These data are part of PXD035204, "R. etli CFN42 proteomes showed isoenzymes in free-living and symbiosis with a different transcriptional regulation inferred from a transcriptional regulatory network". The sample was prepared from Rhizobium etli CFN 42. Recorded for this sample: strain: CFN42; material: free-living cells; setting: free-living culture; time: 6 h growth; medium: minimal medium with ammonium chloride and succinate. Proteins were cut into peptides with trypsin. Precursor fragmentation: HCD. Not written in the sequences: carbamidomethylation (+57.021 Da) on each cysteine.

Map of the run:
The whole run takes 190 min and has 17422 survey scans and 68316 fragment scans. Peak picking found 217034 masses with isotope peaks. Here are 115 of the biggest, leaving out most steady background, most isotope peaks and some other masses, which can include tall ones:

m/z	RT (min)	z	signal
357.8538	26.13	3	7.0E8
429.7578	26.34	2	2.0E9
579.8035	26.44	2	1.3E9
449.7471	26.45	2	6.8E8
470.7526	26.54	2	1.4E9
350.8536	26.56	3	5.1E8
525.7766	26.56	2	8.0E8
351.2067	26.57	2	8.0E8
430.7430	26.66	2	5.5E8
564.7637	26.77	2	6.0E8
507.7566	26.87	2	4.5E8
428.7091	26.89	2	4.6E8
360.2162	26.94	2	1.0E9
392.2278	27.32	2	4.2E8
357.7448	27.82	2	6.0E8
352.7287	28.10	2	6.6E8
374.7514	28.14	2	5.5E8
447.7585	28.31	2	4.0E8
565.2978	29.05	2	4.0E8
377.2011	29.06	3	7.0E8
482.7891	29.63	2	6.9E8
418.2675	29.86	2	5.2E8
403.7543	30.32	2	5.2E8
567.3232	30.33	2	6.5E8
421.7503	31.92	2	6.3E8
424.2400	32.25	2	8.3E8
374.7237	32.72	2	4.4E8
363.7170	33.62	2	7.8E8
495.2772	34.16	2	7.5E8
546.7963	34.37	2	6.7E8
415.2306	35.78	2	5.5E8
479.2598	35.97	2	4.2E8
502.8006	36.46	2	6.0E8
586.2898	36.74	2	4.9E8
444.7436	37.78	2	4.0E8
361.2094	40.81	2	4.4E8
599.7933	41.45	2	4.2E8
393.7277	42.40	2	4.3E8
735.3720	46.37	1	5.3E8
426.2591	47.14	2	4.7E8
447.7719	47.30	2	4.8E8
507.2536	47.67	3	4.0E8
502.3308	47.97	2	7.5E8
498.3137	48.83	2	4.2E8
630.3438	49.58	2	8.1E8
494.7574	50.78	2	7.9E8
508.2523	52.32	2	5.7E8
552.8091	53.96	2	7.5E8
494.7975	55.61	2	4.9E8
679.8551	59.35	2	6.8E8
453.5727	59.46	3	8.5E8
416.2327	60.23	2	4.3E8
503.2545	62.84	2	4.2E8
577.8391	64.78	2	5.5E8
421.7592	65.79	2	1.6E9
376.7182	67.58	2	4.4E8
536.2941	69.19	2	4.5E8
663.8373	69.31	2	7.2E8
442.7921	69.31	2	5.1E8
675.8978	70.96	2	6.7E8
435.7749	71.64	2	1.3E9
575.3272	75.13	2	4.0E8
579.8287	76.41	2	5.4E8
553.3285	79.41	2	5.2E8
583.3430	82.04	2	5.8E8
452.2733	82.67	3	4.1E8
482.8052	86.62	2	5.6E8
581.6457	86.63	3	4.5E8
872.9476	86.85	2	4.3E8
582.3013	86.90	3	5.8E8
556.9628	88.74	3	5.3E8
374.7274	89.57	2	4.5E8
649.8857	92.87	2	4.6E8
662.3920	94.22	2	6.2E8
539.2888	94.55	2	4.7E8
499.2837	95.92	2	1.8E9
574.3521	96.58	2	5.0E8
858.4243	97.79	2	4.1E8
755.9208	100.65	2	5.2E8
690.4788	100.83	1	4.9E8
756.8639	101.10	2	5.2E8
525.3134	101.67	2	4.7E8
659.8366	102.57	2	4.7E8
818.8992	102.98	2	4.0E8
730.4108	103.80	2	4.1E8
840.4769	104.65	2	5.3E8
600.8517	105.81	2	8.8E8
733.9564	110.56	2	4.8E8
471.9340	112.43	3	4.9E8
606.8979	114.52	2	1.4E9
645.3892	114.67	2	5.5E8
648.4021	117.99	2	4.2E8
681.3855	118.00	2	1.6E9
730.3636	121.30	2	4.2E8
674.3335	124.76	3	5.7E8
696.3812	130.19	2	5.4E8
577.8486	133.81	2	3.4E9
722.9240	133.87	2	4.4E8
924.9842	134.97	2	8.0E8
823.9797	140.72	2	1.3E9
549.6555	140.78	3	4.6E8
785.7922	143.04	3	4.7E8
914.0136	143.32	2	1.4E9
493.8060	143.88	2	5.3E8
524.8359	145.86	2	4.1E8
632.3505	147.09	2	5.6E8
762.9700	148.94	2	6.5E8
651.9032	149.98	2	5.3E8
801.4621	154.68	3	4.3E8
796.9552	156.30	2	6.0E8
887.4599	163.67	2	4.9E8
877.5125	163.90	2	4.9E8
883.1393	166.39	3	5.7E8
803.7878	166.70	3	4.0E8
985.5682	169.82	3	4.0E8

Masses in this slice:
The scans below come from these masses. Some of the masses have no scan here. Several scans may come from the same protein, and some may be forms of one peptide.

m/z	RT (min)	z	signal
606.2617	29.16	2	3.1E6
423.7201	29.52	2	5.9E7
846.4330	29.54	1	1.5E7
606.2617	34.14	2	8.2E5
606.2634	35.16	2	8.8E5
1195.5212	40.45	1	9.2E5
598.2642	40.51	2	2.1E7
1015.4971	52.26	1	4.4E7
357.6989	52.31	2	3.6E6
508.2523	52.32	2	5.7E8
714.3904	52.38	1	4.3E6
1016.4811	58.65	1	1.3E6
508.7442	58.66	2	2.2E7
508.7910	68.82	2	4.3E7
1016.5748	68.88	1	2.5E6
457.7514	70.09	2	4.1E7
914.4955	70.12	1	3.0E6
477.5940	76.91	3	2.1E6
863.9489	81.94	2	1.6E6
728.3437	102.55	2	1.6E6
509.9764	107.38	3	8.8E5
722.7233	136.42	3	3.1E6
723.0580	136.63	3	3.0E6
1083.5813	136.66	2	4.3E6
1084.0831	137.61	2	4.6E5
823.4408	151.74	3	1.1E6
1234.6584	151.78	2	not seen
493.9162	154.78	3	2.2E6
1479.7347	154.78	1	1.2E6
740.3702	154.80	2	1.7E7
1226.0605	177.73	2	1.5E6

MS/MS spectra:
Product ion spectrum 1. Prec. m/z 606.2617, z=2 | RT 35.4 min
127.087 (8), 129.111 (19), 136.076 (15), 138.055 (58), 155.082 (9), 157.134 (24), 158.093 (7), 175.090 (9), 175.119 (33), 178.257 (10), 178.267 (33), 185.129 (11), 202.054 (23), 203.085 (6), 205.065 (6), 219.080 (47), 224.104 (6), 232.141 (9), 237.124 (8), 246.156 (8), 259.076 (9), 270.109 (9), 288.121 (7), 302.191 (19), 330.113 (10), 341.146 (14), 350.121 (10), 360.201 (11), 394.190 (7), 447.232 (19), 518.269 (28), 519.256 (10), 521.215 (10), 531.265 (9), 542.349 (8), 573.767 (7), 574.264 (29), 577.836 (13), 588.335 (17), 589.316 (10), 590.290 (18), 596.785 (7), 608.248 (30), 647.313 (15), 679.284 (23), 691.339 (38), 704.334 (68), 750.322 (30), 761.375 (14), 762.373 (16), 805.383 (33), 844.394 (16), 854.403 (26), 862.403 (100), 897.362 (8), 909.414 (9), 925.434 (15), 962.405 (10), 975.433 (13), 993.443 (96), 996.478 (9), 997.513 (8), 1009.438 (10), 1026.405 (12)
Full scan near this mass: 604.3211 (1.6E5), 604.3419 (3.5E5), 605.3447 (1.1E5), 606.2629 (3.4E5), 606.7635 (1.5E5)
Sequences that fit:
- AM[Oxidation]MGTGEASGAGR, probability 0.99
Labelled peaks: 155.082 is b2-CH4SO, 158.093 is y1-NH3, 175.119 is y1, 219.080 is b2, 232.141 is y2, 270.109 is internal-TGE-H2O, 288.121 is internal-TGE, 350.121 is b3, 360.201 is y4, 394.190 is y9-H2O(2+), 447.232 is y5, 518.269 is y6, 574.264 is prec-CH4SO(2+), 647.313 is y7, 704.334 is y8, 805.383 is y9, 844.394 is y10-H2O, 862.403 is y10, 975.433 is y11-H2O, 993.443 is y11
Probably co-isolated: AIEM[Oxidation]AASACDR [z=2] - 185.129 is b2, 521.215 is y4, 608.248 is y5, 679.284 is y6, 750.322 is y7, 897.362 is y8, 1026.405 is y9

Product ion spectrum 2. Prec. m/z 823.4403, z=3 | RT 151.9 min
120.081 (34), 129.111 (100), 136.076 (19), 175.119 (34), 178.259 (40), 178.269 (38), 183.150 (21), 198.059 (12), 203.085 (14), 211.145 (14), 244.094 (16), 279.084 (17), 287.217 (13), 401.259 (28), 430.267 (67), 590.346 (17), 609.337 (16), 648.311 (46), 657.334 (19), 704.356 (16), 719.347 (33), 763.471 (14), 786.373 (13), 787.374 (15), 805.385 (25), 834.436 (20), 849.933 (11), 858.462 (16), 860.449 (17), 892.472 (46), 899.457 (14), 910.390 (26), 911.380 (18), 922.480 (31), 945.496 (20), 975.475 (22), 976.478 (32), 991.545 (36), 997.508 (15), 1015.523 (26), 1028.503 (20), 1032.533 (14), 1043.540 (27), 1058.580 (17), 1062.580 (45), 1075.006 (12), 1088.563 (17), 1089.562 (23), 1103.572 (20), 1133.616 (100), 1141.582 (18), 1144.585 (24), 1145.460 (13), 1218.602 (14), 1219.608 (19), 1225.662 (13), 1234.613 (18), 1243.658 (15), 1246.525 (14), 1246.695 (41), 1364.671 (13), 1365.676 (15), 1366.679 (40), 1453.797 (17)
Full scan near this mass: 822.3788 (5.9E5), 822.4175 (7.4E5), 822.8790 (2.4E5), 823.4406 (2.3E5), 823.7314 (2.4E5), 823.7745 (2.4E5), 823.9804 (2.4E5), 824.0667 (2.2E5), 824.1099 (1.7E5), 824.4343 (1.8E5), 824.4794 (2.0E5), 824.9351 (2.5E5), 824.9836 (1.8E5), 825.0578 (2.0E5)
Sequences that fit:
- GVGYGTAAQPLPIVTGQDAEIPSVK, probability 0.90
Labelled peaks: 136.076 is imm(Y), 430.267 is y4, 787.374 is b9-H2O, 805.385 is b9, 858.462 is y8, 997.508 is b11-H2O, 1015.523 is b11, 1043.540 is y10, 1144.585 is y11, 1225.662 is b13, 1243.658 is y12, 1453.797 is y14

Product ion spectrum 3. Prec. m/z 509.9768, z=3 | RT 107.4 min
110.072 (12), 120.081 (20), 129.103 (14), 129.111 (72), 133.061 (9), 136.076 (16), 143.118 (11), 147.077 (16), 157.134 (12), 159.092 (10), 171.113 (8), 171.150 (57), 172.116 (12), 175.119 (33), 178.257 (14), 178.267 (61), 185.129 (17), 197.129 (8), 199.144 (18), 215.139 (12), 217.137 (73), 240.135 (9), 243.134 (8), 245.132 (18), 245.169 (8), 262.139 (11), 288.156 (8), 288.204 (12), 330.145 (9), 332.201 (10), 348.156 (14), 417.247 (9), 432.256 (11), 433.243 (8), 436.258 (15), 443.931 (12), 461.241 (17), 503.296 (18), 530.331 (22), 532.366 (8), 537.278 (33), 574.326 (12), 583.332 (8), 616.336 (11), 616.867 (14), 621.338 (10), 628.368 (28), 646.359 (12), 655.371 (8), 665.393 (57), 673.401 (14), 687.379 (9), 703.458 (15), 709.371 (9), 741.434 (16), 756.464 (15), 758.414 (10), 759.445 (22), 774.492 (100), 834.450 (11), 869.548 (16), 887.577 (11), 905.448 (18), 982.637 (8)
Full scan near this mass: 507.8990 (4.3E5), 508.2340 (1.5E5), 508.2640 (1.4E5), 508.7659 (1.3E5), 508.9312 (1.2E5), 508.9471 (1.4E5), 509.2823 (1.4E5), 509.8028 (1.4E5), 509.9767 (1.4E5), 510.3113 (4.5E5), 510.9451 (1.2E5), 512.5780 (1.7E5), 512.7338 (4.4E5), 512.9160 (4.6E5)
Sequences that fit:
- VVPSYLLKPVAVDK, probability 0.99
Labelled peaks: 129.103 is y1-H2O, 136.076 is imm(Y), 171.150 is a2, 199.144 is b2, 262.139 is y2, 443.931 is y12(3+), 616.867 is y11(2+), 628.368 is y6, 665.393 is y12(2+), 756.464 is y7, 869.548 is y8, 982.637 is y9

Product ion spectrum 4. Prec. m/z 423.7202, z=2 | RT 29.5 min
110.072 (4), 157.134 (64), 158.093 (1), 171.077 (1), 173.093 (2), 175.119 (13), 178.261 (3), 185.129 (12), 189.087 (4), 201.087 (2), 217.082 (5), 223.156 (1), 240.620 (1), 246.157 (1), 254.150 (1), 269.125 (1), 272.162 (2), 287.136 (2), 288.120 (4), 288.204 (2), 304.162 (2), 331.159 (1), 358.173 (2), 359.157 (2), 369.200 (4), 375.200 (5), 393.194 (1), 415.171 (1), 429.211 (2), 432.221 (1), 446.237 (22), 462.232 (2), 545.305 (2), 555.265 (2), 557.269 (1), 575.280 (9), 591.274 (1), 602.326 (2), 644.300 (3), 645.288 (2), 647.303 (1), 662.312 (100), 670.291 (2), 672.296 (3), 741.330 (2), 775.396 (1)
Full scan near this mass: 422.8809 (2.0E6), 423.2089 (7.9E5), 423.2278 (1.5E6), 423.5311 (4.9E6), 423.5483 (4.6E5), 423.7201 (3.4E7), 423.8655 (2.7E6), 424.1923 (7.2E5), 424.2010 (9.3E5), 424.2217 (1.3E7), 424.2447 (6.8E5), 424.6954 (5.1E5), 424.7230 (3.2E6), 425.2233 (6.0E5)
Sequences that fit:
- AISEAAER, probability 0.99
Labelled peaks: 157.134 is a2, 158.093 is y1-NH3, 173.093 is internal-EA-CO, 175.119 is y1, 185.129 is b2, 189.087 is internal-SE-CO, 201.087 is internal-EA, 217.082 is internal-SE, 254.150 is b3-H2O, 272.162 is b3, 287.136 is y2-NH3, 288.120 is internal-SEA, 304.162 is y2, 358.173 is y3-NH3, 359.157 is internal-SEAA, 375.200 is y3, 429.211 is y4-NH3, 446.237 is y4, 557.269 is y5-H2O, 575.280 is y5, 644.300 is y6-H2O, 645.288 is y6-NH3, 662.312 is y6, 775.396 is y7

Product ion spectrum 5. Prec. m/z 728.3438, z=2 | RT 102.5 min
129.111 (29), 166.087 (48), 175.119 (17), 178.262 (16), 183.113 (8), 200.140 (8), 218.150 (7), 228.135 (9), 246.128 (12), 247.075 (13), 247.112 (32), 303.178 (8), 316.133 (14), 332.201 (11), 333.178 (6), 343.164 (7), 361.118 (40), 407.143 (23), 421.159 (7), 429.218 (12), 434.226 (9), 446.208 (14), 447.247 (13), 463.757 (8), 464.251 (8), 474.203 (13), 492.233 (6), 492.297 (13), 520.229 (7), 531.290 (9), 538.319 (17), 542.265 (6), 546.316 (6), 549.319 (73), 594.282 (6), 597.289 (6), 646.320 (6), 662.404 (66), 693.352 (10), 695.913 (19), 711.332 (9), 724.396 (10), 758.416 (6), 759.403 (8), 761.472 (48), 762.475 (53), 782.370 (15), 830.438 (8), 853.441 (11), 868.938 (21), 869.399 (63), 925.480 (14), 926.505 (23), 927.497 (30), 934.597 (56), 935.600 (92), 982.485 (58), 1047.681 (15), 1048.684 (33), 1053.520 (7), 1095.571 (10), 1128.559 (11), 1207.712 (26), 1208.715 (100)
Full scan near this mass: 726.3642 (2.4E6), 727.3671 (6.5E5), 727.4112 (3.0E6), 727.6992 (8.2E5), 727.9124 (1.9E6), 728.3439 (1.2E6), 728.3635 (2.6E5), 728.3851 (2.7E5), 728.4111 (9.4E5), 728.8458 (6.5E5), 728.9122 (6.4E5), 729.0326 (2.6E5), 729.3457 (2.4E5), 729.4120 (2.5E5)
Sequences that fit:
- MDNLLSANYTDAK, probability 0.99
Labelled peaks: 200.140 is y2-H2O, 218.150 is y2, 247.075 is b2, 333.178 is y3, 361.118 is b3, 434.226 is y4, 446.208 is a4, 474.203 is b4, 597.289 is y5, 711.332 is y6, 782.370 is y7, 869.399 is y8, 982.485 is y9, 1095.571 is y10

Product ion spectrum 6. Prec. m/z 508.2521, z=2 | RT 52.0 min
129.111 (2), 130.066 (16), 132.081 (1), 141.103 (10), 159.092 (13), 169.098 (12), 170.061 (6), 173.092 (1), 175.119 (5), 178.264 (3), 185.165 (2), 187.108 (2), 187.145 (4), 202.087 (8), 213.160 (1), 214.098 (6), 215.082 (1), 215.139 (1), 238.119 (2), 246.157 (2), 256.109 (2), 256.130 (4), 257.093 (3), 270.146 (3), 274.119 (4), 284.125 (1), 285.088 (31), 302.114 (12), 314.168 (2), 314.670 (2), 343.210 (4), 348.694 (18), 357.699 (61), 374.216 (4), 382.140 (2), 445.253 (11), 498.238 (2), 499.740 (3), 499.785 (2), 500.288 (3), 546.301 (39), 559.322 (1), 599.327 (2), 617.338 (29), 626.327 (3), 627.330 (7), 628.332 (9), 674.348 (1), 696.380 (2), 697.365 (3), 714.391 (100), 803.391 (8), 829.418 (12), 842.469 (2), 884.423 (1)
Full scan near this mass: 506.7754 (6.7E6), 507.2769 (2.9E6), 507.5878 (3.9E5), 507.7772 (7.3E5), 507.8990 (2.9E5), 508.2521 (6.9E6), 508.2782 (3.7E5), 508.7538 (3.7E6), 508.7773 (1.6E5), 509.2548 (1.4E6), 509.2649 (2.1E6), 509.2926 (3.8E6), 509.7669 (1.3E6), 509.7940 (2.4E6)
Sequences that fit:
- WDPATAQAR, probability 0.99
Labelled peaks: 141.103 is internal-PA-CO, 159.092 is imm(W), 169.098 is internal-PA, 173.092 is internal-AT, 175.119 is y1, 246.157 is y2, 270.146 is internal-PAT, 274.119 is a2, 284.125 is internal-DPA, 302.114 is b2, 348.694 is y7-H2O(2+), 357.699 is y7(2+), 374.216 is y3, 445.253 is y4, 499.740 is prec-NH3(2+), 546.301 is y5, 599.327 is y6-H2O, 617.338 is y6, 696.380 is y7-H2O, 697.365 is y7-NH3, 714.391 is y7, 829.418 is y8

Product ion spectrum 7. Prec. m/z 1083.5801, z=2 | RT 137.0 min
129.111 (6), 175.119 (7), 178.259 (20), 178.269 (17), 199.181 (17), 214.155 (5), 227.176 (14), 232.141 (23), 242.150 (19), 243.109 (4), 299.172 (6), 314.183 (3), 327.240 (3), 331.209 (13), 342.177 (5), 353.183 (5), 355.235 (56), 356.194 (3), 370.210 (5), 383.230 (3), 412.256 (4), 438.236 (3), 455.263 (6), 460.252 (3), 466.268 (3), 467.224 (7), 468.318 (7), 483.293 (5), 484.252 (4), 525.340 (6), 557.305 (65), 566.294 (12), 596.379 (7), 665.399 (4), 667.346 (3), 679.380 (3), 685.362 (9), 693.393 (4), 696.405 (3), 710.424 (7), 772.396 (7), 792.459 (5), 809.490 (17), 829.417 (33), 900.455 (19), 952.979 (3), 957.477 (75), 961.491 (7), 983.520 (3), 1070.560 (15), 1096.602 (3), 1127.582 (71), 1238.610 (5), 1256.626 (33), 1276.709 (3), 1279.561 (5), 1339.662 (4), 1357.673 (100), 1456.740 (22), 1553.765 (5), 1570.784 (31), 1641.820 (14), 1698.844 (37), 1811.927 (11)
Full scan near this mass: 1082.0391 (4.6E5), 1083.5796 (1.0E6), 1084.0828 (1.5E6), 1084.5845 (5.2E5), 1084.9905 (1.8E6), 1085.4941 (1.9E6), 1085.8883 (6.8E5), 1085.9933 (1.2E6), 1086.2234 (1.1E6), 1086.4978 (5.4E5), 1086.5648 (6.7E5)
Sequences that fit:
- IIQLGANVTEGLGAGSQPEVGR, probability 0.99
Labelled peaks: 175.119 is y1, 199.181 is a2, 214.155 is internal-IQ-CO, 227.176 is b2, 232.141 is y2, 242.150 is internal-IQ, 243.109 is internal-GAN, 299.172 is internal-QLG, 314.183 is y3-NH3, 327.240 is a3, 331.209 is y3, 342.177 is internal-GANV, 355.235 is b3, 356.194 is internal-LGAN, 370.210 is internal-QLGA, 412.256 is internal-IQLG, 460.252 is y4, 468.318 is b4, 525.340 is b5, 557.305 is y5, 596.379 is b6, 667.346 is y6-H2O, 685.362 is y6, 693.393 is b7-NH3, 710.424 is b7, 772.396 is y7, 792.459 is b8-NH3, 809.490 is b8, 829.417 is y8, 900.455 is y9, 957.477 is y10, 961.491 is y20-H2O(2+), 1070.560 is y11, 1096.602 is b11, 1127.582 is y12, 1238.610 is y13-H2O, 1256.626 is y13, 1339.662 is y14-H2O, 1357.673 is y14, 1456.740 is y15, 1553.765 is y16-NH3, 1570.784 is y16, 1641.820 is y17, 1698.844 is y18, 1811.927 is y19

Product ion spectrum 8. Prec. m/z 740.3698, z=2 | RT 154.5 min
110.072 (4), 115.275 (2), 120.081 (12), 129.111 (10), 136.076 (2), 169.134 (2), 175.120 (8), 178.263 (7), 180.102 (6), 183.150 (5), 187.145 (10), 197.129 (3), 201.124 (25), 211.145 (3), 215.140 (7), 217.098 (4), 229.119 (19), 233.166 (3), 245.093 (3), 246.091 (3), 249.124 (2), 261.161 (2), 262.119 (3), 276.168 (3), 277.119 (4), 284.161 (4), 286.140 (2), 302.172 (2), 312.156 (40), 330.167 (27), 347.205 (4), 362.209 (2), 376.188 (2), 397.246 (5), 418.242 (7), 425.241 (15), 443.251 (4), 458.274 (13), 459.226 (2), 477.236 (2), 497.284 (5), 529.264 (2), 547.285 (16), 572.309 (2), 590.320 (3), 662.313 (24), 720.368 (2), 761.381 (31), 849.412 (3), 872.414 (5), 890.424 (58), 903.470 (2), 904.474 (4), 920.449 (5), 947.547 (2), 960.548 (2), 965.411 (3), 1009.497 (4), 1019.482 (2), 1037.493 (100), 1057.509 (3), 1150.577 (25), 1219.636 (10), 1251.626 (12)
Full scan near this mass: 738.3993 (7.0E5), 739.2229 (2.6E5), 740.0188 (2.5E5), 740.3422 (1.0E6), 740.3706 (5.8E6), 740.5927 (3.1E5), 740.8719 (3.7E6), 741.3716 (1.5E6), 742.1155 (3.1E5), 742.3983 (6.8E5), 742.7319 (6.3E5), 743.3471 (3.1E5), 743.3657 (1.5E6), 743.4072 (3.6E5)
Sequences that fit:
- DLTLFEVDEAATR, probability 0.99
Labelled peaks: 120.081 is imm(F), 175.120 is y1, 187.145 is internal-LT-CO, 197.129 is internal-LT-H2O, 201.124 is a2, 215.140 is internal-LT, 229.119 is b2, 233.166 is internal-LF-CO, 249.124 is internal-FE-CO, 261.161 is internal-LF, 276.168 is y2, 277.119 is internal-FE, 302.172 is a3, 312.156 is b3-H2O, 330.167 is b3, 347.205 is y3, 362.209 is internal-TLF, 376.188 is internal-FEV, 418.242 is y4, 425.241 is b4-H2O, 443.251 is b4, 547.285 is y5, 572.309 is b5-H2O, 590.320 is b5, 662.313 is y6, 761.381 is y7, 872.414 is y8-H2O, 890.424 is y8, 1019.482 is y9-H2O, 1037.493 is y9, 1150.577 is y10, 1251.626 is y11
Probably co-isolated: FNPLICHMADLEMAEQHAEFDPVSR [z=4] - 262.119 is b2, 458.274 is y4, 720.368 is y6, 849.412 is y7, 920.449 is y8, 1057.509 is y9

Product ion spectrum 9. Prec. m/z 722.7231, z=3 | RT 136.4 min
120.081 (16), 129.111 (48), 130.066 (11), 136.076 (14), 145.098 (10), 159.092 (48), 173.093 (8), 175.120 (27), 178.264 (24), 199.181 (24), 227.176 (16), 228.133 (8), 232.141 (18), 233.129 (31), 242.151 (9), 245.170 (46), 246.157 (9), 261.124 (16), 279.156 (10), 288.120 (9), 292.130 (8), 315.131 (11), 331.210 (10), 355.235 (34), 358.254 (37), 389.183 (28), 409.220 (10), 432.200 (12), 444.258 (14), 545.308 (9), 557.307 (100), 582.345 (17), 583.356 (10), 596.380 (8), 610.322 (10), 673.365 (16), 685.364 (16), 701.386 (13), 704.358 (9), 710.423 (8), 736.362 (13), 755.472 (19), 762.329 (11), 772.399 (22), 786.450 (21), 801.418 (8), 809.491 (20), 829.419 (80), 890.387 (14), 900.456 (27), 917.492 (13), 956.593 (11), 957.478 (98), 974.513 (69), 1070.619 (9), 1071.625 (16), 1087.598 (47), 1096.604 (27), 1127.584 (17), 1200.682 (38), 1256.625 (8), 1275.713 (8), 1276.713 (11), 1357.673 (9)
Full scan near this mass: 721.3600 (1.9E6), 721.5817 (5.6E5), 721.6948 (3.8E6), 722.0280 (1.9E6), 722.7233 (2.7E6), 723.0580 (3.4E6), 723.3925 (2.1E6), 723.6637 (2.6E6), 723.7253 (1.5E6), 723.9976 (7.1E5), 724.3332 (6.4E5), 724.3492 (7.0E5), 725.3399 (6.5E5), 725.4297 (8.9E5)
The same neutral mass as scan 7, in a different charge state. The peaks in common include that scan's y6, y7, y8, y9, y10, y12, y13 and y14.
Sequences that fit:
- IIQLGANVTEGLGAGSQPEVGR, probability 0.99
Labelled peaks: 175.120 is y1, 199.181 is a2, 227.176 is b2, 228.133 is internal-GLG, 232.141 is y2, 242.151 is internal-IQ, 279.156 is y5(2+), 288.120 is internal-TEG, 331.210 is y3, 355.235 is b3, 557.307 is y5, 596.380 is b6, 685.364 is y6, 710.423 is b7, 772.399 is y7, 809.491 is b8, 829.419 is y8, 900.456 is y9, 957.478 is y10, 1096.604 is b11, 1127.584 is y12, 1256.625 is y13, 1357.673 is y14

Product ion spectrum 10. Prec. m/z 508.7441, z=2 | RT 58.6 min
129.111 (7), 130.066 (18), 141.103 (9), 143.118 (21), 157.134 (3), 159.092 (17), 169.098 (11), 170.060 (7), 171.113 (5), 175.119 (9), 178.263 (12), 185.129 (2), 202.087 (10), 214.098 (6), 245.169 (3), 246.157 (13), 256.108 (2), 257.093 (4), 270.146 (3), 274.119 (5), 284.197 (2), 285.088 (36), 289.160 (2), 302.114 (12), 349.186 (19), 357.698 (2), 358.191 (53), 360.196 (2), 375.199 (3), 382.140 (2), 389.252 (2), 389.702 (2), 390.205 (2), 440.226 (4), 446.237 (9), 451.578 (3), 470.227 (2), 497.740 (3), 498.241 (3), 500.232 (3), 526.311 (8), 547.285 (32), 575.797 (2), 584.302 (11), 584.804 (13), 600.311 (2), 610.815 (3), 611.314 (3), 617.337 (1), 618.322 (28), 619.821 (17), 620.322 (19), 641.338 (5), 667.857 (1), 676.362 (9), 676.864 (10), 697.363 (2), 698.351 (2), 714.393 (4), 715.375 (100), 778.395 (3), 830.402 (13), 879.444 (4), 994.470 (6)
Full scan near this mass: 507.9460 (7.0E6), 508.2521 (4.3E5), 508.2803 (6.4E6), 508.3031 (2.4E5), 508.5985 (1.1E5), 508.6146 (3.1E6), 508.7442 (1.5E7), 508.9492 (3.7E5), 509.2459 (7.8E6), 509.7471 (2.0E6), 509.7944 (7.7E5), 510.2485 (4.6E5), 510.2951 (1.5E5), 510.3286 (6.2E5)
Against scan 6, the neutral mass is about 0.98 Da heavier. Recurring here: that scan's b2, y1 and y2. Shifted by that mass: that scan's y3 to 375.199, y4 to 446.237, y5 to 547.285, y6 to 618.322, y7 to 715.375.
Sequences that fit:
- WDPATAQ[Deamidated]AR, probability 0.99
Labelled peaks: 141.103 is internal-PA-CO, 159.092 is imm(W), 169.098 is internal-PA, 175.119 is y1, 246.157 is y2, 270.146 is internal-PAT, 274.119 is a2, 302.114 is b2, 349.186 is y7-H2O(2+), 358.191 is y7(2+), 375.199 is y3, 446.237 is y4, 470.227 is internal-PATAQ[Deamidated], 500.232 is prec-NH3(2+), 547.285 is y5, 600.311 is y6-H2O, 618.322 is y6, 697.363 is y7-H2O, 698.351 is y7-NH3, 715.375 is y7, 830.402 is y8

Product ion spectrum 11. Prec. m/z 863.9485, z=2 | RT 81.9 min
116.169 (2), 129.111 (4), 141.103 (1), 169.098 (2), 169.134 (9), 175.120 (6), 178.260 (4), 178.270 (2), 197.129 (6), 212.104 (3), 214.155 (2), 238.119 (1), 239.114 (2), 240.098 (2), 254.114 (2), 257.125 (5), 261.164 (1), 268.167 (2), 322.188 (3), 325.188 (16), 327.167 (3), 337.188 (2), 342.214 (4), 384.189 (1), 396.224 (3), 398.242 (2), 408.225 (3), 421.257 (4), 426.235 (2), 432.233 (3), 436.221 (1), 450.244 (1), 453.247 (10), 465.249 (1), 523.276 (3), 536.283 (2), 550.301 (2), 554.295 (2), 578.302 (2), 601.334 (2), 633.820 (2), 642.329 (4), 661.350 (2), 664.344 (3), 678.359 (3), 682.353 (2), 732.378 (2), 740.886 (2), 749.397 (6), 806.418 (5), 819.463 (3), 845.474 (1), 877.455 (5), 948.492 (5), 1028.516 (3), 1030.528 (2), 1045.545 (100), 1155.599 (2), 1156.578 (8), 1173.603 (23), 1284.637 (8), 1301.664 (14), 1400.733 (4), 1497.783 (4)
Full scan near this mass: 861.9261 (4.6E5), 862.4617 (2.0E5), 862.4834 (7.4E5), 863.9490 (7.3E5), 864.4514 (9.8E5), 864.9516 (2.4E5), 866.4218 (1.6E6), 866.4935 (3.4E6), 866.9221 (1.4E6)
Sequences that fit:
- ASAPVQQPAAQQEVFR, probability 0.99
Labelled peaks: 141.103 is internal-AP-CO, 169.098 is internal-AP, 169.134 is internal-PV-CO, 175.120 is y1, 197.129 is internal-PV, 212.104 is b3-H2O, 257.125 is internal-QQ, 268.167 is internal-APV, 322.188 is y2, 325.188 is internal-PVQ, 327.167 is b4, 396.224 is internal-APVQ, 398.242 is a5, 408.225 is b5-H2O, 421.257 is y3, 426.235 is b5, 453.247 is internal-PVQQ, 523.276 is y9(2+), 536.283 is b6-H2O, 550.301 is y4, 554.295 is b6, 578.302 is y10-H2O(2+), 642.329 is y11-H2O(2+), 664.344 is b7-H2O, 678.359 is y5, 682.353 is b7, 740.886 is y13-NH3(2+), 749.397 is y13(2+), 806.418 is y6, 877.455 is y7, 948.492 is y8, 1028.516 is y9-NH3, 1045.545 is y9, 1155.599 is y10-H2O, 1156.578 is y10-NH3, 1173.603 is y10, 1284.637 is y11-NH3, 1301.664 is y11, 1400.733 is y12, 1497.783 is y13

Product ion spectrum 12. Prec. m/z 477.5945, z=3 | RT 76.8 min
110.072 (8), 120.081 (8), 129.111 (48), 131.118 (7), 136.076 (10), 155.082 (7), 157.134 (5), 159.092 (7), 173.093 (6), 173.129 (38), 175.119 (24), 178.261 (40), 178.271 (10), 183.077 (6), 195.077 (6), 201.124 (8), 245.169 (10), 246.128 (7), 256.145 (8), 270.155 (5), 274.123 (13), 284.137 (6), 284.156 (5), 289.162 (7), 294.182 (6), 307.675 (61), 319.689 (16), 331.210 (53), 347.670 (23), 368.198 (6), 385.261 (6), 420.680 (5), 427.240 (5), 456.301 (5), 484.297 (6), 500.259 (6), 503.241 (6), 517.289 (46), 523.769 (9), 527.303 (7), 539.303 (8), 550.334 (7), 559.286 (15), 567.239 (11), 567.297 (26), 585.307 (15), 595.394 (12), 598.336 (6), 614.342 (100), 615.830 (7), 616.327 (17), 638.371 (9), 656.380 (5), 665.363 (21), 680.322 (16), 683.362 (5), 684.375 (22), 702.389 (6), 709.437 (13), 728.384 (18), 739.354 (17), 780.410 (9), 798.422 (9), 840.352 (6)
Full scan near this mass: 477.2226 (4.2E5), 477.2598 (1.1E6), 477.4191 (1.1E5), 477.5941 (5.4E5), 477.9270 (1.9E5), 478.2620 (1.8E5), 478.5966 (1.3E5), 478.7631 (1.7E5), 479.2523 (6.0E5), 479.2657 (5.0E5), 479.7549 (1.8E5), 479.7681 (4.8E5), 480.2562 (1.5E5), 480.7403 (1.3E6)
Sequences that fit:
- SIIAGEQHSTIFK, probability 0.90
Labelled peaks: 110.072 is imm(H), 120.081 is imm(F), 173.129 is a2, 201.124 is b2, 294.182 is y2, 523.769 is y9(2+), 559.286 is y10(2+), 615.830 is y11(2+)

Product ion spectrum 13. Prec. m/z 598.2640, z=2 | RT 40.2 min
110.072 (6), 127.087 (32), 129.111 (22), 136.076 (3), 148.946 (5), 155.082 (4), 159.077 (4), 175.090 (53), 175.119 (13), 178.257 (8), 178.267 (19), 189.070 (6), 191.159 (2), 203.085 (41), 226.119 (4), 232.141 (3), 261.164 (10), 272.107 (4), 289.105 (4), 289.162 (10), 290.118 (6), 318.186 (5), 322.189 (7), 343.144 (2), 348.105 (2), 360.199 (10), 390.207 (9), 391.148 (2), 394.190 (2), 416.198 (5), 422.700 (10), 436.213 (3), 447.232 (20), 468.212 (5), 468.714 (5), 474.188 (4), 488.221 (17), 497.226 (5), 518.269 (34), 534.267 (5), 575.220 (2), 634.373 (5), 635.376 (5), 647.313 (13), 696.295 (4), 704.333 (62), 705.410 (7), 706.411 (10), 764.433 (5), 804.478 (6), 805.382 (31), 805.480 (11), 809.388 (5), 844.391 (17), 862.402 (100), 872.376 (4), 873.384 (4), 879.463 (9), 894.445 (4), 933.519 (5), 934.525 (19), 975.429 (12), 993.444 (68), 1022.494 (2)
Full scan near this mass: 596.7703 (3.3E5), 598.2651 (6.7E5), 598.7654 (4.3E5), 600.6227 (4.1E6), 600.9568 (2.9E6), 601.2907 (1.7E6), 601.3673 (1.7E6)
Relative to scan 1, the neutral mass is about 16.00 Da lighter. Shared peaks include scan 1's y4, y5, y6, y7, y8, y9, y10 and y11. Moved by the same mass: scan 1's b2 to 203.085.
Sequences that fit:
- AMMGTGEASGAGR, probability 0.99
Labelled peaks: 159.077 is internal-GT, 175.090 is a2, 175.119 is y1, 189.070 is internal-MG, 203.085 is b2, 232.141 is y2, 272.107 is internal-MGT-H2O, 290.118 is internal-MGT, 360.199 is y4, 391.148 is b4, 394.190 is y9-H2O(2+), 422.700 is y10-H2O(2+), 447.232 is y5, 474.188 is b5-H2O, 488.221 is y11-H2O(2+), 497.226 is y11(2+), 518.269 is y6, 647.313 is y7, 704.333 is y8, 805.382 is y9, 844.391 is y10-H2O, 862.402 is y10, 975.429 is y11-H2O, 993.444 is y11

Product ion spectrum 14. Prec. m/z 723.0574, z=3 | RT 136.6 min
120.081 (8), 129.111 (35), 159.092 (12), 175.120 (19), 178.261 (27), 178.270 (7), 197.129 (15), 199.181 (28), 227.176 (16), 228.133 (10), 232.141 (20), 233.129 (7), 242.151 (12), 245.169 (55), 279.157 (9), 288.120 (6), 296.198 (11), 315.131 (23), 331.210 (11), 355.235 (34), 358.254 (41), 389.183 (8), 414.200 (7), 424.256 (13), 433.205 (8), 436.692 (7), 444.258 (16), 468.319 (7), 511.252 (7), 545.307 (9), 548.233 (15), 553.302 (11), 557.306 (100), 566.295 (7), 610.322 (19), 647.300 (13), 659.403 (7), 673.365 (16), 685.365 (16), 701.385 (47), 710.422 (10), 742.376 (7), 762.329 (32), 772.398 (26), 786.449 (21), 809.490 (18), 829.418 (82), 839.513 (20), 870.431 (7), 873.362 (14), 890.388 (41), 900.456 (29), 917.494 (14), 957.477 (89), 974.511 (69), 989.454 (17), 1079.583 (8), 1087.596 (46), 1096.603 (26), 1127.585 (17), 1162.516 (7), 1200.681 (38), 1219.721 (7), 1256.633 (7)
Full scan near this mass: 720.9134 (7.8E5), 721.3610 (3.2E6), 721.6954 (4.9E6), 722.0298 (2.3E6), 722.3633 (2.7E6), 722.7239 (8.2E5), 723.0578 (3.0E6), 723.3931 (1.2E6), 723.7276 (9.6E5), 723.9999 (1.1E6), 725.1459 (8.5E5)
Sequences that fit:
- IIQLGANVTEGLGAGSQPEVGR via the M+1 peak, probability 0.99
Labelled peaks: 175.120 is y1, 199.181 is a2, 227.176 is b2, 228.133 is internal-GLG, 232.141 is y2, 242.151 is internal-IQ, 279.157 is y5(2+), 288.120 is internal-TEG, 331.210 is y3, 355.235 is b3, 468.319 is b4, 557.306 is y5, 685.365 is y6, 710.422 is b7, 772.398 is y7, 809.490 is b8, 829.418 is y8, 900.456 is y9, 957.477 is y10, 1079.583 is b11-NH3, 1096.603 is b11, 1127.585 is y12, 1256.633 is y13

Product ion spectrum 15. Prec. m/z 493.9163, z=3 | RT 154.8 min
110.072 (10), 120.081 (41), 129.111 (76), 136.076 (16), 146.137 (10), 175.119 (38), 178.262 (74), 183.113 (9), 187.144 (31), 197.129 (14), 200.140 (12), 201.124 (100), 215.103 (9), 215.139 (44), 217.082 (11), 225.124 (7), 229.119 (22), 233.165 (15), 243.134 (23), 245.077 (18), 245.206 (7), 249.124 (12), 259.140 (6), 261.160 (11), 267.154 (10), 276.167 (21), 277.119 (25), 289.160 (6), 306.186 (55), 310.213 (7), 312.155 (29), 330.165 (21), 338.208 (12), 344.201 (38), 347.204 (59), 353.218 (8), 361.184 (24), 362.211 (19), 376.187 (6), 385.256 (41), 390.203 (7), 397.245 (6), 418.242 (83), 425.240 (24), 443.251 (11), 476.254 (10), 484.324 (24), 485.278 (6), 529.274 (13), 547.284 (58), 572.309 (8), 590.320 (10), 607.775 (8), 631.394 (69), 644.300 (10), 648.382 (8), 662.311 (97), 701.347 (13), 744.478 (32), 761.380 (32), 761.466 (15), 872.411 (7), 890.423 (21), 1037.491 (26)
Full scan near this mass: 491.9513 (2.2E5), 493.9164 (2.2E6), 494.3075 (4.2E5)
The same neutral mass as scan 8, at another charge and at about the same time. The peaks in common include scan 8's y2, y3, y4, y5, y6, y7, y8 and y9.
Sequences that fit:
- DLTLFEVDEAATR, probability 0.99
Labelled peaks: 120.081 is imm(F), 175.119 is y1, 187.144 is internal-LT-CO, 197.129 is internal-LT-H2O, 201.124 is a2, 215.103 is internal-VD, 215.139 is internal-LT, 217.082 is internal-DE-CO, 229.119 is b2, 233.165 is internal-LF-CO, 245.077 is internal-DE, 249.124 is internal-FE-CO, 259.140 is y2-NH3, 261.160 is internal-LF, 276.167 is y2, 277.119 is internal-FE, 312.155 is b3-H2O, 330.165 is b3, 347.204 is y3, 362.211 is internal-TLF, 376.187 is internal-FEV, 390.203 is internal-LFE, 418.242 is y4, 425.240 is b4-H2O, 443.251 is b4, 529.274 is y5-H2O, 547.284 is y5, 572.309 is b5-H2O, 590.320 is b5, 644.300 is y6-H2O, 662.311 is y6, 701.347 is b6-H2O, 761.380 is y7, 872.411 is y8-H2O, 890.423 is y8, 1037.491 is y9

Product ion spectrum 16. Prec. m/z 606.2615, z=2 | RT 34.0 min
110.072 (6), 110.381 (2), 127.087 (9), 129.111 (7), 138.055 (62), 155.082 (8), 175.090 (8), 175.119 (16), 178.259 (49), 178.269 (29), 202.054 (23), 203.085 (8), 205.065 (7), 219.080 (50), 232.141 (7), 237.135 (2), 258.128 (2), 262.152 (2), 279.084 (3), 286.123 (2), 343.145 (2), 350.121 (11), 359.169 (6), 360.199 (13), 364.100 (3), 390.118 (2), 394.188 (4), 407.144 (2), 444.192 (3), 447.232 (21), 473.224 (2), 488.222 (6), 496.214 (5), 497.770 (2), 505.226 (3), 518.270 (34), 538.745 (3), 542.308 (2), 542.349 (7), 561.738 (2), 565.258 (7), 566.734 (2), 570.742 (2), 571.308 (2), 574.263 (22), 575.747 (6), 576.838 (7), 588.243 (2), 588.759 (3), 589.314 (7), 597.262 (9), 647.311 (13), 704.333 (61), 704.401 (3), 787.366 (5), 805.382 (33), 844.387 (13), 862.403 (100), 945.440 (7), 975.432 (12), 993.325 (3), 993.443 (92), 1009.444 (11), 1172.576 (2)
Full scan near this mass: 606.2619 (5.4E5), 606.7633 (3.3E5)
Same precursor as scan 1. Shared peaks include that scan's y4, y5, y6, y7, y8, y9, y10 and y11.
Sequences that fit:
- AM[Oxidation]MGTGEASGAGR, probability 0.99
Labelled peaks: 155.082 is b2-CH4SO, 175.119 is y1, 219.080 is b2, 232.141 is y2, 279.084 is internal-M[Oxidation]M, 286.123 is b3-CH4SO, 343.145 is b4-CH4SO, 350.121 is b3, 360.199 is y4, 394.188 is y9-H2O(2+), 407.144 is b4, 444.192 is b5-CH4SO, 447.232 is y5, 488.222 is y11-H2O(2+), 518.270 is y6, 538.745 is y12-CH4SO(2+), 561.738 is y12-H2O(2+), 570.742 is y12(2+), 574.263 is prec-CH4SO(2+), 597.262 is prec-H2O(2+), 647.311 is y7, 704.333 is y8, 787.366 is y9-H2O, 805.382 is y9, 844.387 is y10-H2O, 862.403 is y10, 975.432 is y11-H2O, 993.443 is y11

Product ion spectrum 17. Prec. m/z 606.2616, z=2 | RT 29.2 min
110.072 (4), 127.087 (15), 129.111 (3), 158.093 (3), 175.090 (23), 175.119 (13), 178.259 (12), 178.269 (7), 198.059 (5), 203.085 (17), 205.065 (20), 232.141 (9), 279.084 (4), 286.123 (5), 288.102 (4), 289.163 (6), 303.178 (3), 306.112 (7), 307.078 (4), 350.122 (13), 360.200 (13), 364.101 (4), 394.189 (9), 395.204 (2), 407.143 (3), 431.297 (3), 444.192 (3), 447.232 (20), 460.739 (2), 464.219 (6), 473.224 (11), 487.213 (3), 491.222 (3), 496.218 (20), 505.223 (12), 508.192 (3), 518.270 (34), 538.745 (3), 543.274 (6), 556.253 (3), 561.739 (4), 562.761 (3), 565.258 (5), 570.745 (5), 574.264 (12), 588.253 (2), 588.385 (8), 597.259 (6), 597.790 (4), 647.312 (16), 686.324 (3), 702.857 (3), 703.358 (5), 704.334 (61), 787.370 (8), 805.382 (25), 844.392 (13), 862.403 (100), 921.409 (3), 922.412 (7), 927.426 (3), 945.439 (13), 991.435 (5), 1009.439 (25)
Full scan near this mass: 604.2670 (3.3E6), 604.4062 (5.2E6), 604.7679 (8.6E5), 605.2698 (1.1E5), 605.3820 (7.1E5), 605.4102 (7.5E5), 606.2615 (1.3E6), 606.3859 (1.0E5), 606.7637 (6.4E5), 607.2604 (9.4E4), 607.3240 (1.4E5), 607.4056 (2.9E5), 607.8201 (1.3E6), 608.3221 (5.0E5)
Same precursor as scan 1, but 6 min earlier. A modification may sit on another residue here, which would move the fragments between the two sites. The peaks in common include that scan's y2, y4, y5, y6, y7, y8, y9 and y10.
Sequences that fit:
- AMM[Oxidation]GTGEASGAGR, probability 0.99
Labelled peaks: 158.093 is y1-NH3, 175.090 is a2, 175.119 is y1, 203.085 is b2, 205.065 is internal-M[Oxidation]G, 232.141 is y2, 279.084 is internal-MM[Oxidation], 286.123 is b3-CH4SO, 288.102 is internal-M[Oxidation]GT-H2O, 303.178 is y3, 306.112 is internal-M[Oxidation]GT, 350.122 is b3, 360.200 is y4, 394.189 is y9-H2O(2+), 407.143 is b4, 444.192 is b5-CH4SO, 447.232 is y5, 473.224 is y11-CH4SO(2+), 496.218 is y11-H2O(2+), 505.223 is y11(2+), 508.192 is b5, 518.270 is y6, 538.745 is y12-CH4SO(2+), 561.739 is y12-H2O(2+), 570.745 is y12(2+), 574.264 is prec-CH4SO(2+), 597.259 is prec-H2O(2+), 647.312 is y7, 686.324 is y8-H2O, 704.334 is y8, 787.370 is y9-H2O, 805.382 is y9, 844.392 is y10-H2O, 862.403 is y10, 945.439 is y11-CH4SO, 991.435 is y11-H2O, 1009.439 is y11

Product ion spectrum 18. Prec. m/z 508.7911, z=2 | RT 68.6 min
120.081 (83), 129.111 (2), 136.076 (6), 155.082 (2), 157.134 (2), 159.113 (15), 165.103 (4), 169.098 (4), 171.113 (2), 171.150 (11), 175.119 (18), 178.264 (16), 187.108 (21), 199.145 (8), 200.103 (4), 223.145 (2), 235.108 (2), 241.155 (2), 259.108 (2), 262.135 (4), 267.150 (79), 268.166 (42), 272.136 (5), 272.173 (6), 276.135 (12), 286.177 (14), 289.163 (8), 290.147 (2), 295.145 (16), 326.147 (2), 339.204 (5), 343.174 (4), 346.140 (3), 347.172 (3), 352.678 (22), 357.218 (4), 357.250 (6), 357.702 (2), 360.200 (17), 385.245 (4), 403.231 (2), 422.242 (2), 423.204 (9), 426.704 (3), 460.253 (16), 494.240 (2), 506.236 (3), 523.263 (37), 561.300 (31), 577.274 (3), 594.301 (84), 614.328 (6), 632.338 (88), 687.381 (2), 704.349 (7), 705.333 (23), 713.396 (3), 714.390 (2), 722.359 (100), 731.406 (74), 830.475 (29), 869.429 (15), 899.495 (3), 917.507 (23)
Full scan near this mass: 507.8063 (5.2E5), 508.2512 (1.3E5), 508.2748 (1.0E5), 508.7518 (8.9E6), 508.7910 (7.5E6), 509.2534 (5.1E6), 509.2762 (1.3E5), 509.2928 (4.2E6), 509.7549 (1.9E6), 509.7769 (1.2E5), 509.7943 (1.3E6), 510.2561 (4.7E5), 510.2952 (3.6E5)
Sequences that fit:
- VSVVATGIDR, probability 0.99
Labelled peaks: 159.113 is a2, 169.098 is b2-H2O, 175.119 is y1, 187.108 is b2, 268.166 is b3-H2O, 272.136 is y2-H2O, 286.177 is b3, 290.147 is y2, 357.250 is a4, 385.245 is b4, 403.231 is y3, 460.253 is y4, 561.300 is y5, 614.328 is y6-H2O, 632.338 is y6, 713.396 is y7-H2O, 731.406 is y7, 830.475 is y8, 899.495 is y9-H2O, 917.507 is y9
Probably co-isolated: FFQAYANR [z=2] - 289.163 is y2, 295.145 is b2, 360.200 is y3, 423.204 is b3, 494.240 is b4, 523.263 is y4, 594.301 is y5, 722.359 is y6, 869.429 is y7

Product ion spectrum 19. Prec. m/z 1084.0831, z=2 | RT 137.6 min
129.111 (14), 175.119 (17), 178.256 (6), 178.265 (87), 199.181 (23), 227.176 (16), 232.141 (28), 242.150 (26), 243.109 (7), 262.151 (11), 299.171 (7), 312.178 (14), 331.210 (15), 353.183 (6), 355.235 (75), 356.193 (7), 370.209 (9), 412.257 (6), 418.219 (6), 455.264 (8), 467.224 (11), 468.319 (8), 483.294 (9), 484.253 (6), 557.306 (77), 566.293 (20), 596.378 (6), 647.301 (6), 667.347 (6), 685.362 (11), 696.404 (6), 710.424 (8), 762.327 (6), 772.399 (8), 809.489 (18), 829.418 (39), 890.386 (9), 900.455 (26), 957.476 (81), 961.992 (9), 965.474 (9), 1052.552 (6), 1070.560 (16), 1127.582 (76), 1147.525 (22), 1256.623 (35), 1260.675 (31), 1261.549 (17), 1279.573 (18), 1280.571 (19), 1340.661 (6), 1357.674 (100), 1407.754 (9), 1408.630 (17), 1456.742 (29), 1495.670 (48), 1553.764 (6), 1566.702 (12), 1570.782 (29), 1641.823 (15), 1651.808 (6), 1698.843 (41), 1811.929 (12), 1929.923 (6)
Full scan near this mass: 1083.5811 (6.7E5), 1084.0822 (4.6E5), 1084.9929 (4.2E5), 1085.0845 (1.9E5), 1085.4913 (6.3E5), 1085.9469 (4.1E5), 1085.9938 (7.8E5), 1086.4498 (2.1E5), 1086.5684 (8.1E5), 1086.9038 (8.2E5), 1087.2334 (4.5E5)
Sequences that fit:
- IIQLGANVTEGLGAGSQPEVGR via the M+1 peak, probability 0.99
Labelled peaks: 175.119 is y1, 199.181 is a2, 227.176 is b2, 232.141 is y2, 242.150 is internal-IQ, 243.109 is internal-GAN, 299.171 is internal-QLG, 331.210 is y3, 355.235 is b3, 356.193 is internal-LGAN, 370.209 is internal-QLGA, 412.257 is internal-IQLG, 468.319 is b4, 557.306 is y5, 596.378 is b6, 667.347 is y6-H2O, 685.362 is y6, 710.424 is b7, 772.399 is y7, 809.489 is b8, 829.418 is y8, 900.455 is y9, 957.476 is y10, 961.992 is y20-NH3(2+), 1052.552 is y11-H2O, 1070.560 is y11, 1127.582 is y12, 1256.623 is y13, 1357.674 is y14, 1456.742 is y15, 1553.764 is y16-NH3, 1570.782 is y16, 1641.823 is y17, 1698.843 is y18, 1811.929 is y19

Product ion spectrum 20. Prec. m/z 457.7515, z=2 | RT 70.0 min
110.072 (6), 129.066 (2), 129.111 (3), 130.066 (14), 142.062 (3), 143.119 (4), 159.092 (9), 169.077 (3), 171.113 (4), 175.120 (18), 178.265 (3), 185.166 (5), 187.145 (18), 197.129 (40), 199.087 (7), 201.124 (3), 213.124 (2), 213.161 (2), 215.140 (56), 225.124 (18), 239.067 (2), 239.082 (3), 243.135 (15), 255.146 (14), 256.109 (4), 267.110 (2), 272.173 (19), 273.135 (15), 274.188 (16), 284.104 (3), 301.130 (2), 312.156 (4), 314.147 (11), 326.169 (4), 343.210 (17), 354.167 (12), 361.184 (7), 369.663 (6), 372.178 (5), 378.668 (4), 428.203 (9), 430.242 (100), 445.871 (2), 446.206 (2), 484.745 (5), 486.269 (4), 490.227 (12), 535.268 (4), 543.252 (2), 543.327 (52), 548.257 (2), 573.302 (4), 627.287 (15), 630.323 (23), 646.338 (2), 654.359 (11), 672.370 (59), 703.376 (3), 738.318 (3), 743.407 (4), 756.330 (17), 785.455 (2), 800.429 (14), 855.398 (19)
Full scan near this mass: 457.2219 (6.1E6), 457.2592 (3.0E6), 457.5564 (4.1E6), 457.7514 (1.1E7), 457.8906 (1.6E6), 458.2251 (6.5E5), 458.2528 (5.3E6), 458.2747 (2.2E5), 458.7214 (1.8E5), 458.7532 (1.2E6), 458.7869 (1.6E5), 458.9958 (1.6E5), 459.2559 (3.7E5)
Sequences that fit:
- ELEISAPR, probability 0.99
Labelled peaks: 175.120 is y1, 201.124 is internal-IS, 215.140 is a2, 225.124 is b2-H2O, 243.135 is b2, 255.146 is y2-NH3, 272.173 is y2, 343.210 is y3, 354.167 is b3-H2O, 372.178 is b3, 430.242 is y4, 543.327 is y5, 654.359 is y6-H2O, 672.370 is y6, 785.455 is y7
Probably co-isolated: NWTIVEHEADR [z=3] - 301.130 is b2, 361.184 is y3, 490.227 is y4, 627.287 is y5, 756.330 is y6, 855.398 is y7

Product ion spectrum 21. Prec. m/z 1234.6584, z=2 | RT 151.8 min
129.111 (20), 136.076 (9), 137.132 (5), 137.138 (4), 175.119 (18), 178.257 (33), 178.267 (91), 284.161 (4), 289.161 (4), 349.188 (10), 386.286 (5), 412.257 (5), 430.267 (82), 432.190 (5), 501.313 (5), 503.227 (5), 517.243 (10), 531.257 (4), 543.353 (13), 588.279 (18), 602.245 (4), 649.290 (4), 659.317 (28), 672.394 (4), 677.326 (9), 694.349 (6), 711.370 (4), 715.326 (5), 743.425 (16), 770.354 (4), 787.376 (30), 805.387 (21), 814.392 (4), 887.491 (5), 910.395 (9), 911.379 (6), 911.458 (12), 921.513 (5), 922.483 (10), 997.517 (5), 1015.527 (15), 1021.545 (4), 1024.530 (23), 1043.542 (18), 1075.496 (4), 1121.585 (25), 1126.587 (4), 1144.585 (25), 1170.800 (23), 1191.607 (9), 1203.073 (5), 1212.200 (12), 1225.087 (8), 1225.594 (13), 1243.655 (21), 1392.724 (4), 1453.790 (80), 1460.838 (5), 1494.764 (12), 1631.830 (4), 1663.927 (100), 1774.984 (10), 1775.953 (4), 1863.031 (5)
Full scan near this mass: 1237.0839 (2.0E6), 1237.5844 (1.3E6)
The same neutral mass as scan 2, at another charge and at about the same time. The peaks in common include that scan's b9, b11, y4, y10, y11, y12 and y14.
Sequences that fit:
- GVGYGTAAQPLPIVTGQDAEIPSVK, probability 0.90
Labelled peaks: 136.076 is imm(Y), 284.161 is internal-PSV, 412.257 is y4-H2O, 430.267 is y4, 517.243 is b6-H2O, 543.353 is y5, 588.279 is b7-H2O, 659.317 is b8-H2O, 672.394 is y6, 677.326 is b8, 743.425 is y7, 787.376 is b9-H2O, 805.387 is b9, 887.491 is y17-H2O(2+), 997.517 is b11-H2O, 1015.527 is b11, 1043.542 is y10, 1126.587 is y11-H2O, 1144.585 is y11, 1243.655 is y12, 1453.790 is y14, 1663.927 is y16, 1863.031 is y18

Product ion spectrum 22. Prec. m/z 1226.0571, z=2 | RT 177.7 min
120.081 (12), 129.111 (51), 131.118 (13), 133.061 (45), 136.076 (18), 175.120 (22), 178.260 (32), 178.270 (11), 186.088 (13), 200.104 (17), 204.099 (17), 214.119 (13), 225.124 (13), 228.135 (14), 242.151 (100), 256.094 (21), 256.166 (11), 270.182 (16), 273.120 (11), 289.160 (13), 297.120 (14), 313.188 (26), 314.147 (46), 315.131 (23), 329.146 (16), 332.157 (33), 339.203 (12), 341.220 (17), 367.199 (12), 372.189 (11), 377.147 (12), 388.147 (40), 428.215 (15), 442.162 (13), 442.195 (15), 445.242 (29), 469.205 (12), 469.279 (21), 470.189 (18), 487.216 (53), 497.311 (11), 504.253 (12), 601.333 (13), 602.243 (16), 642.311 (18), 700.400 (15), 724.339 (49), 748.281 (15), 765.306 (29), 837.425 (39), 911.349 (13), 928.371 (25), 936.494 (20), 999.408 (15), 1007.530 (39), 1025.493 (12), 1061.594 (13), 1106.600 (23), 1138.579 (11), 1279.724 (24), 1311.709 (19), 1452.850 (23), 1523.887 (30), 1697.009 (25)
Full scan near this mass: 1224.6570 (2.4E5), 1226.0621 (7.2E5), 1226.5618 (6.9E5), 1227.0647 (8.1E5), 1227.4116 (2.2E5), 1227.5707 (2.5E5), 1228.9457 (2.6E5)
Sequences that fit:
- DSANVDYYATFDNFQVGVLQAN, probability 0.99
Labelled peaks: 120.081 is imm(F), 133.061 is y1, 136.076 is imm(Y), 186.088 is y2-H2O, 204.099 is y2, 256.094 is b3-H2O, 256.166 is internal-VGV, 270.182 is internal-GVL, 273.120 is internal-SAN, 313.188 is internal-LQA, 314.147 is y3-H2O, 315.131 is y3-NH3, 329.146 is internal-NVD, 332.157 is y3, 341.220 is internal-VLQ, 372.189 is internal-SANV, 377.147 is internal-FDN, 388.147 is b4, 428.215 is y4-NH3, 442.162 is internal-DYY, 445.242 is y4, 469.205 is b5-H2O, 470.189 is b5-NH3, 487.216 is b5, 601.333 is y6, 602.243 is b6, 700.400 is y7, 748.281 is b7-NH3, 765.306 is b7, 911.349 is b8-NH3, 928.371 is b8, 999.408 is b9

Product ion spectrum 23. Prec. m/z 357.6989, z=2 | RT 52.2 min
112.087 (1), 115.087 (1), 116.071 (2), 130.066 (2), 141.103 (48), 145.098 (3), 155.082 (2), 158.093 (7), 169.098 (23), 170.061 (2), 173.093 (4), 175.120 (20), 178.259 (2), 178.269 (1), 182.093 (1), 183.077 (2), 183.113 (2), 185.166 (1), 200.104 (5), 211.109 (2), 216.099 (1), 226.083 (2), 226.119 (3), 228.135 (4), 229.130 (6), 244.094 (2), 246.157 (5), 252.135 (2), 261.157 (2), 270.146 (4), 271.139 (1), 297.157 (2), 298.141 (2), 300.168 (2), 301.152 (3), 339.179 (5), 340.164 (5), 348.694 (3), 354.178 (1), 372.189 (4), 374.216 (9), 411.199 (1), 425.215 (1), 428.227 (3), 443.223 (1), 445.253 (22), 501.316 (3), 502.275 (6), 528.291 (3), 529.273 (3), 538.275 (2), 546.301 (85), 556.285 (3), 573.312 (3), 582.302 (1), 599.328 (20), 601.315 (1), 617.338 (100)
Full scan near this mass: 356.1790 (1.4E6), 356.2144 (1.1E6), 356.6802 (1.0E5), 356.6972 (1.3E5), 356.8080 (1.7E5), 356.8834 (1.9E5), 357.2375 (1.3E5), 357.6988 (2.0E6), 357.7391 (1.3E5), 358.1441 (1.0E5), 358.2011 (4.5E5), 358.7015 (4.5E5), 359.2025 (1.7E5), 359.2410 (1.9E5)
Relative to scan 6, the neutral mass is about 301.11 Da lighter. The two peak together, so the shorter may have broken off the longer in the ion source. Recurring here: scan 6's y1, y2, y3, y4, y5 and y6.
Sequences that fit:
- PATAQAR, probability 0.99
Labelled peaks: 112.087 is imm(R-NH3), 141.103 is a2, 145.098 is internal-AT-CO, 155.082 is internal-AT-H2O, 158.093 is y1-NH3, 169.098 is b2, 173.093 is internal-AT, 175.120 is y1, 200.104 is internal-AQ, 229.130 is y2-NH3, 246.157 is y2, 252.135 is b3-H2O, 270.146 is b3, 271.139 is internal-AQA, 300.168 is y6-H2O(2+), 301.152 is internal-TAQ, 348.694 is prec-H2O(2+), 372.189 is internal-ATAQ, 374.216 is y3, 428.227 is y4-NH3, 445.253 is y4, 528.291 is y5-H2O, 529.273 is y5-NH3, 546.301 is y5, 599.328 is y6-H2O, 617.338 is y6

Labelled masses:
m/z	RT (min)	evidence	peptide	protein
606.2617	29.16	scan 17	AMM[Oxidation]GTGEASGAGR	ftsZ
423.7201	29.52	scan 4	AISEAAER	ftsZ
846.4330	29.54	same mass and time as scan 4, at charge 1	AISEAAER	ftsZ
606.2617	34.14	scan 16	AM[Oxidation]MGTGEASGAGR	ftsZ
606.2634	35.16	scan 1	AM[Oxidation]MGTGEASGAGR	ftsZ
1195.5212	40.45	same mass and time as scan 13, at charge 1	AMMGTGEASGAGR	ftsZ
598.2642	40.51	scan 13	AMMGTGEASGAGR	ftsZ
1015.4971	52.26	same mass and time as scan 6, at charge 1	WDPATAQAR	chvE
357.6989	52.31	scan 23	PATAQAR	chvE
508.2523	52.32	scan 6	WDPATAQAR	chvE
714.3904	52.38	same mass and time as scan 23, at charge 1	PATAQAR	chvE
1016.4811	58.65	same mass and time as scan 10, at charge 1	WDPATAQ[Deamidated]AR	chvE
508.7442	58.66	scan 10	WDPATAQ[Deamidated]AR	chvE
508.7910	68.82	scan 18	VSVVATGIDR	ftsZ
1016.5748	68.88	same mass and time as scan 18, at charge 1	VSVVATGIDR	ftsZ
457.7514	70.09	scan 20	ELEISAPR	ftsZ
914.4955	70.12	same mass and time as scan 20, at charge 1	ELEISAPR	ftsZ
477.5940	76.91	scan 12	SIIAGEQHSTIFK	chvE
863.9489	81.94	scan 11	ASAPVQQPAAQQEVFR	ftsZ
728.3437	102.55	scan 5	MDNLLSANYTDAK	chvE
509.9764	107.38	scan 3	VVPSYLLKPVAVDK	chvE
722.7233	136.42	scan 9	IIQLGANVTEGLGAGSQPEVGR	ftsZ
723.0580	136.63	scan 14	IIQLGANVTEGLGAGSQPEVGR via the M+1 peak	ftsZ
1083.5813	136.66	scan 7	IIQLGANVTEGLGAGSQPEVGR	ftsZ
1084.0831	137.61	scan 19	IIQLGANVTEGLGAGSQPEVGR via the M+1 peak	ftsZ
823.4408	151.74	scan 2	GVGYGTAAQPLPIVTGQDAEIPSVK	chvE
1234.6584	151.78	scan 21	GVGYGTAAQPLPIVTGQDAEIPSVK	chvE
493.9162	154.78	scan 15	DLTLFEVDEAATR	ftsZ
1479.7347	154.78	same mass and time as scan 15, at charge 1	DLTLFEVDEAATR	ftsZ
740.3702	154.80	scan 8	DLTLFEVDEAATR	ftsZ
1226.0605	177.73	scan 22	DSANVDYYATFDNFQVGVLQAN	chvE

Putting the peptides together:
- Scans 1, 4, 7, 8, 9, 11, 13, 14, 15, 16, 17, 18, 19 and 20: 7 peptides of Cell division protein FtsZ (ftsZ, Q2K6C8). These scans cover residues 29-50, 195-207, 241-253, 280-297 and 347-370 of its 544 residues.
- Scans 2, 3, 5, 6, 10, 12, 21, 22 and 23: 7 peptides of Xylose ABC transporter, substrate-binding protein (chvE, Q2K5F5). These scans cover residues 120-141, 207-228, 249-286 and 322-335 of its 354 residues.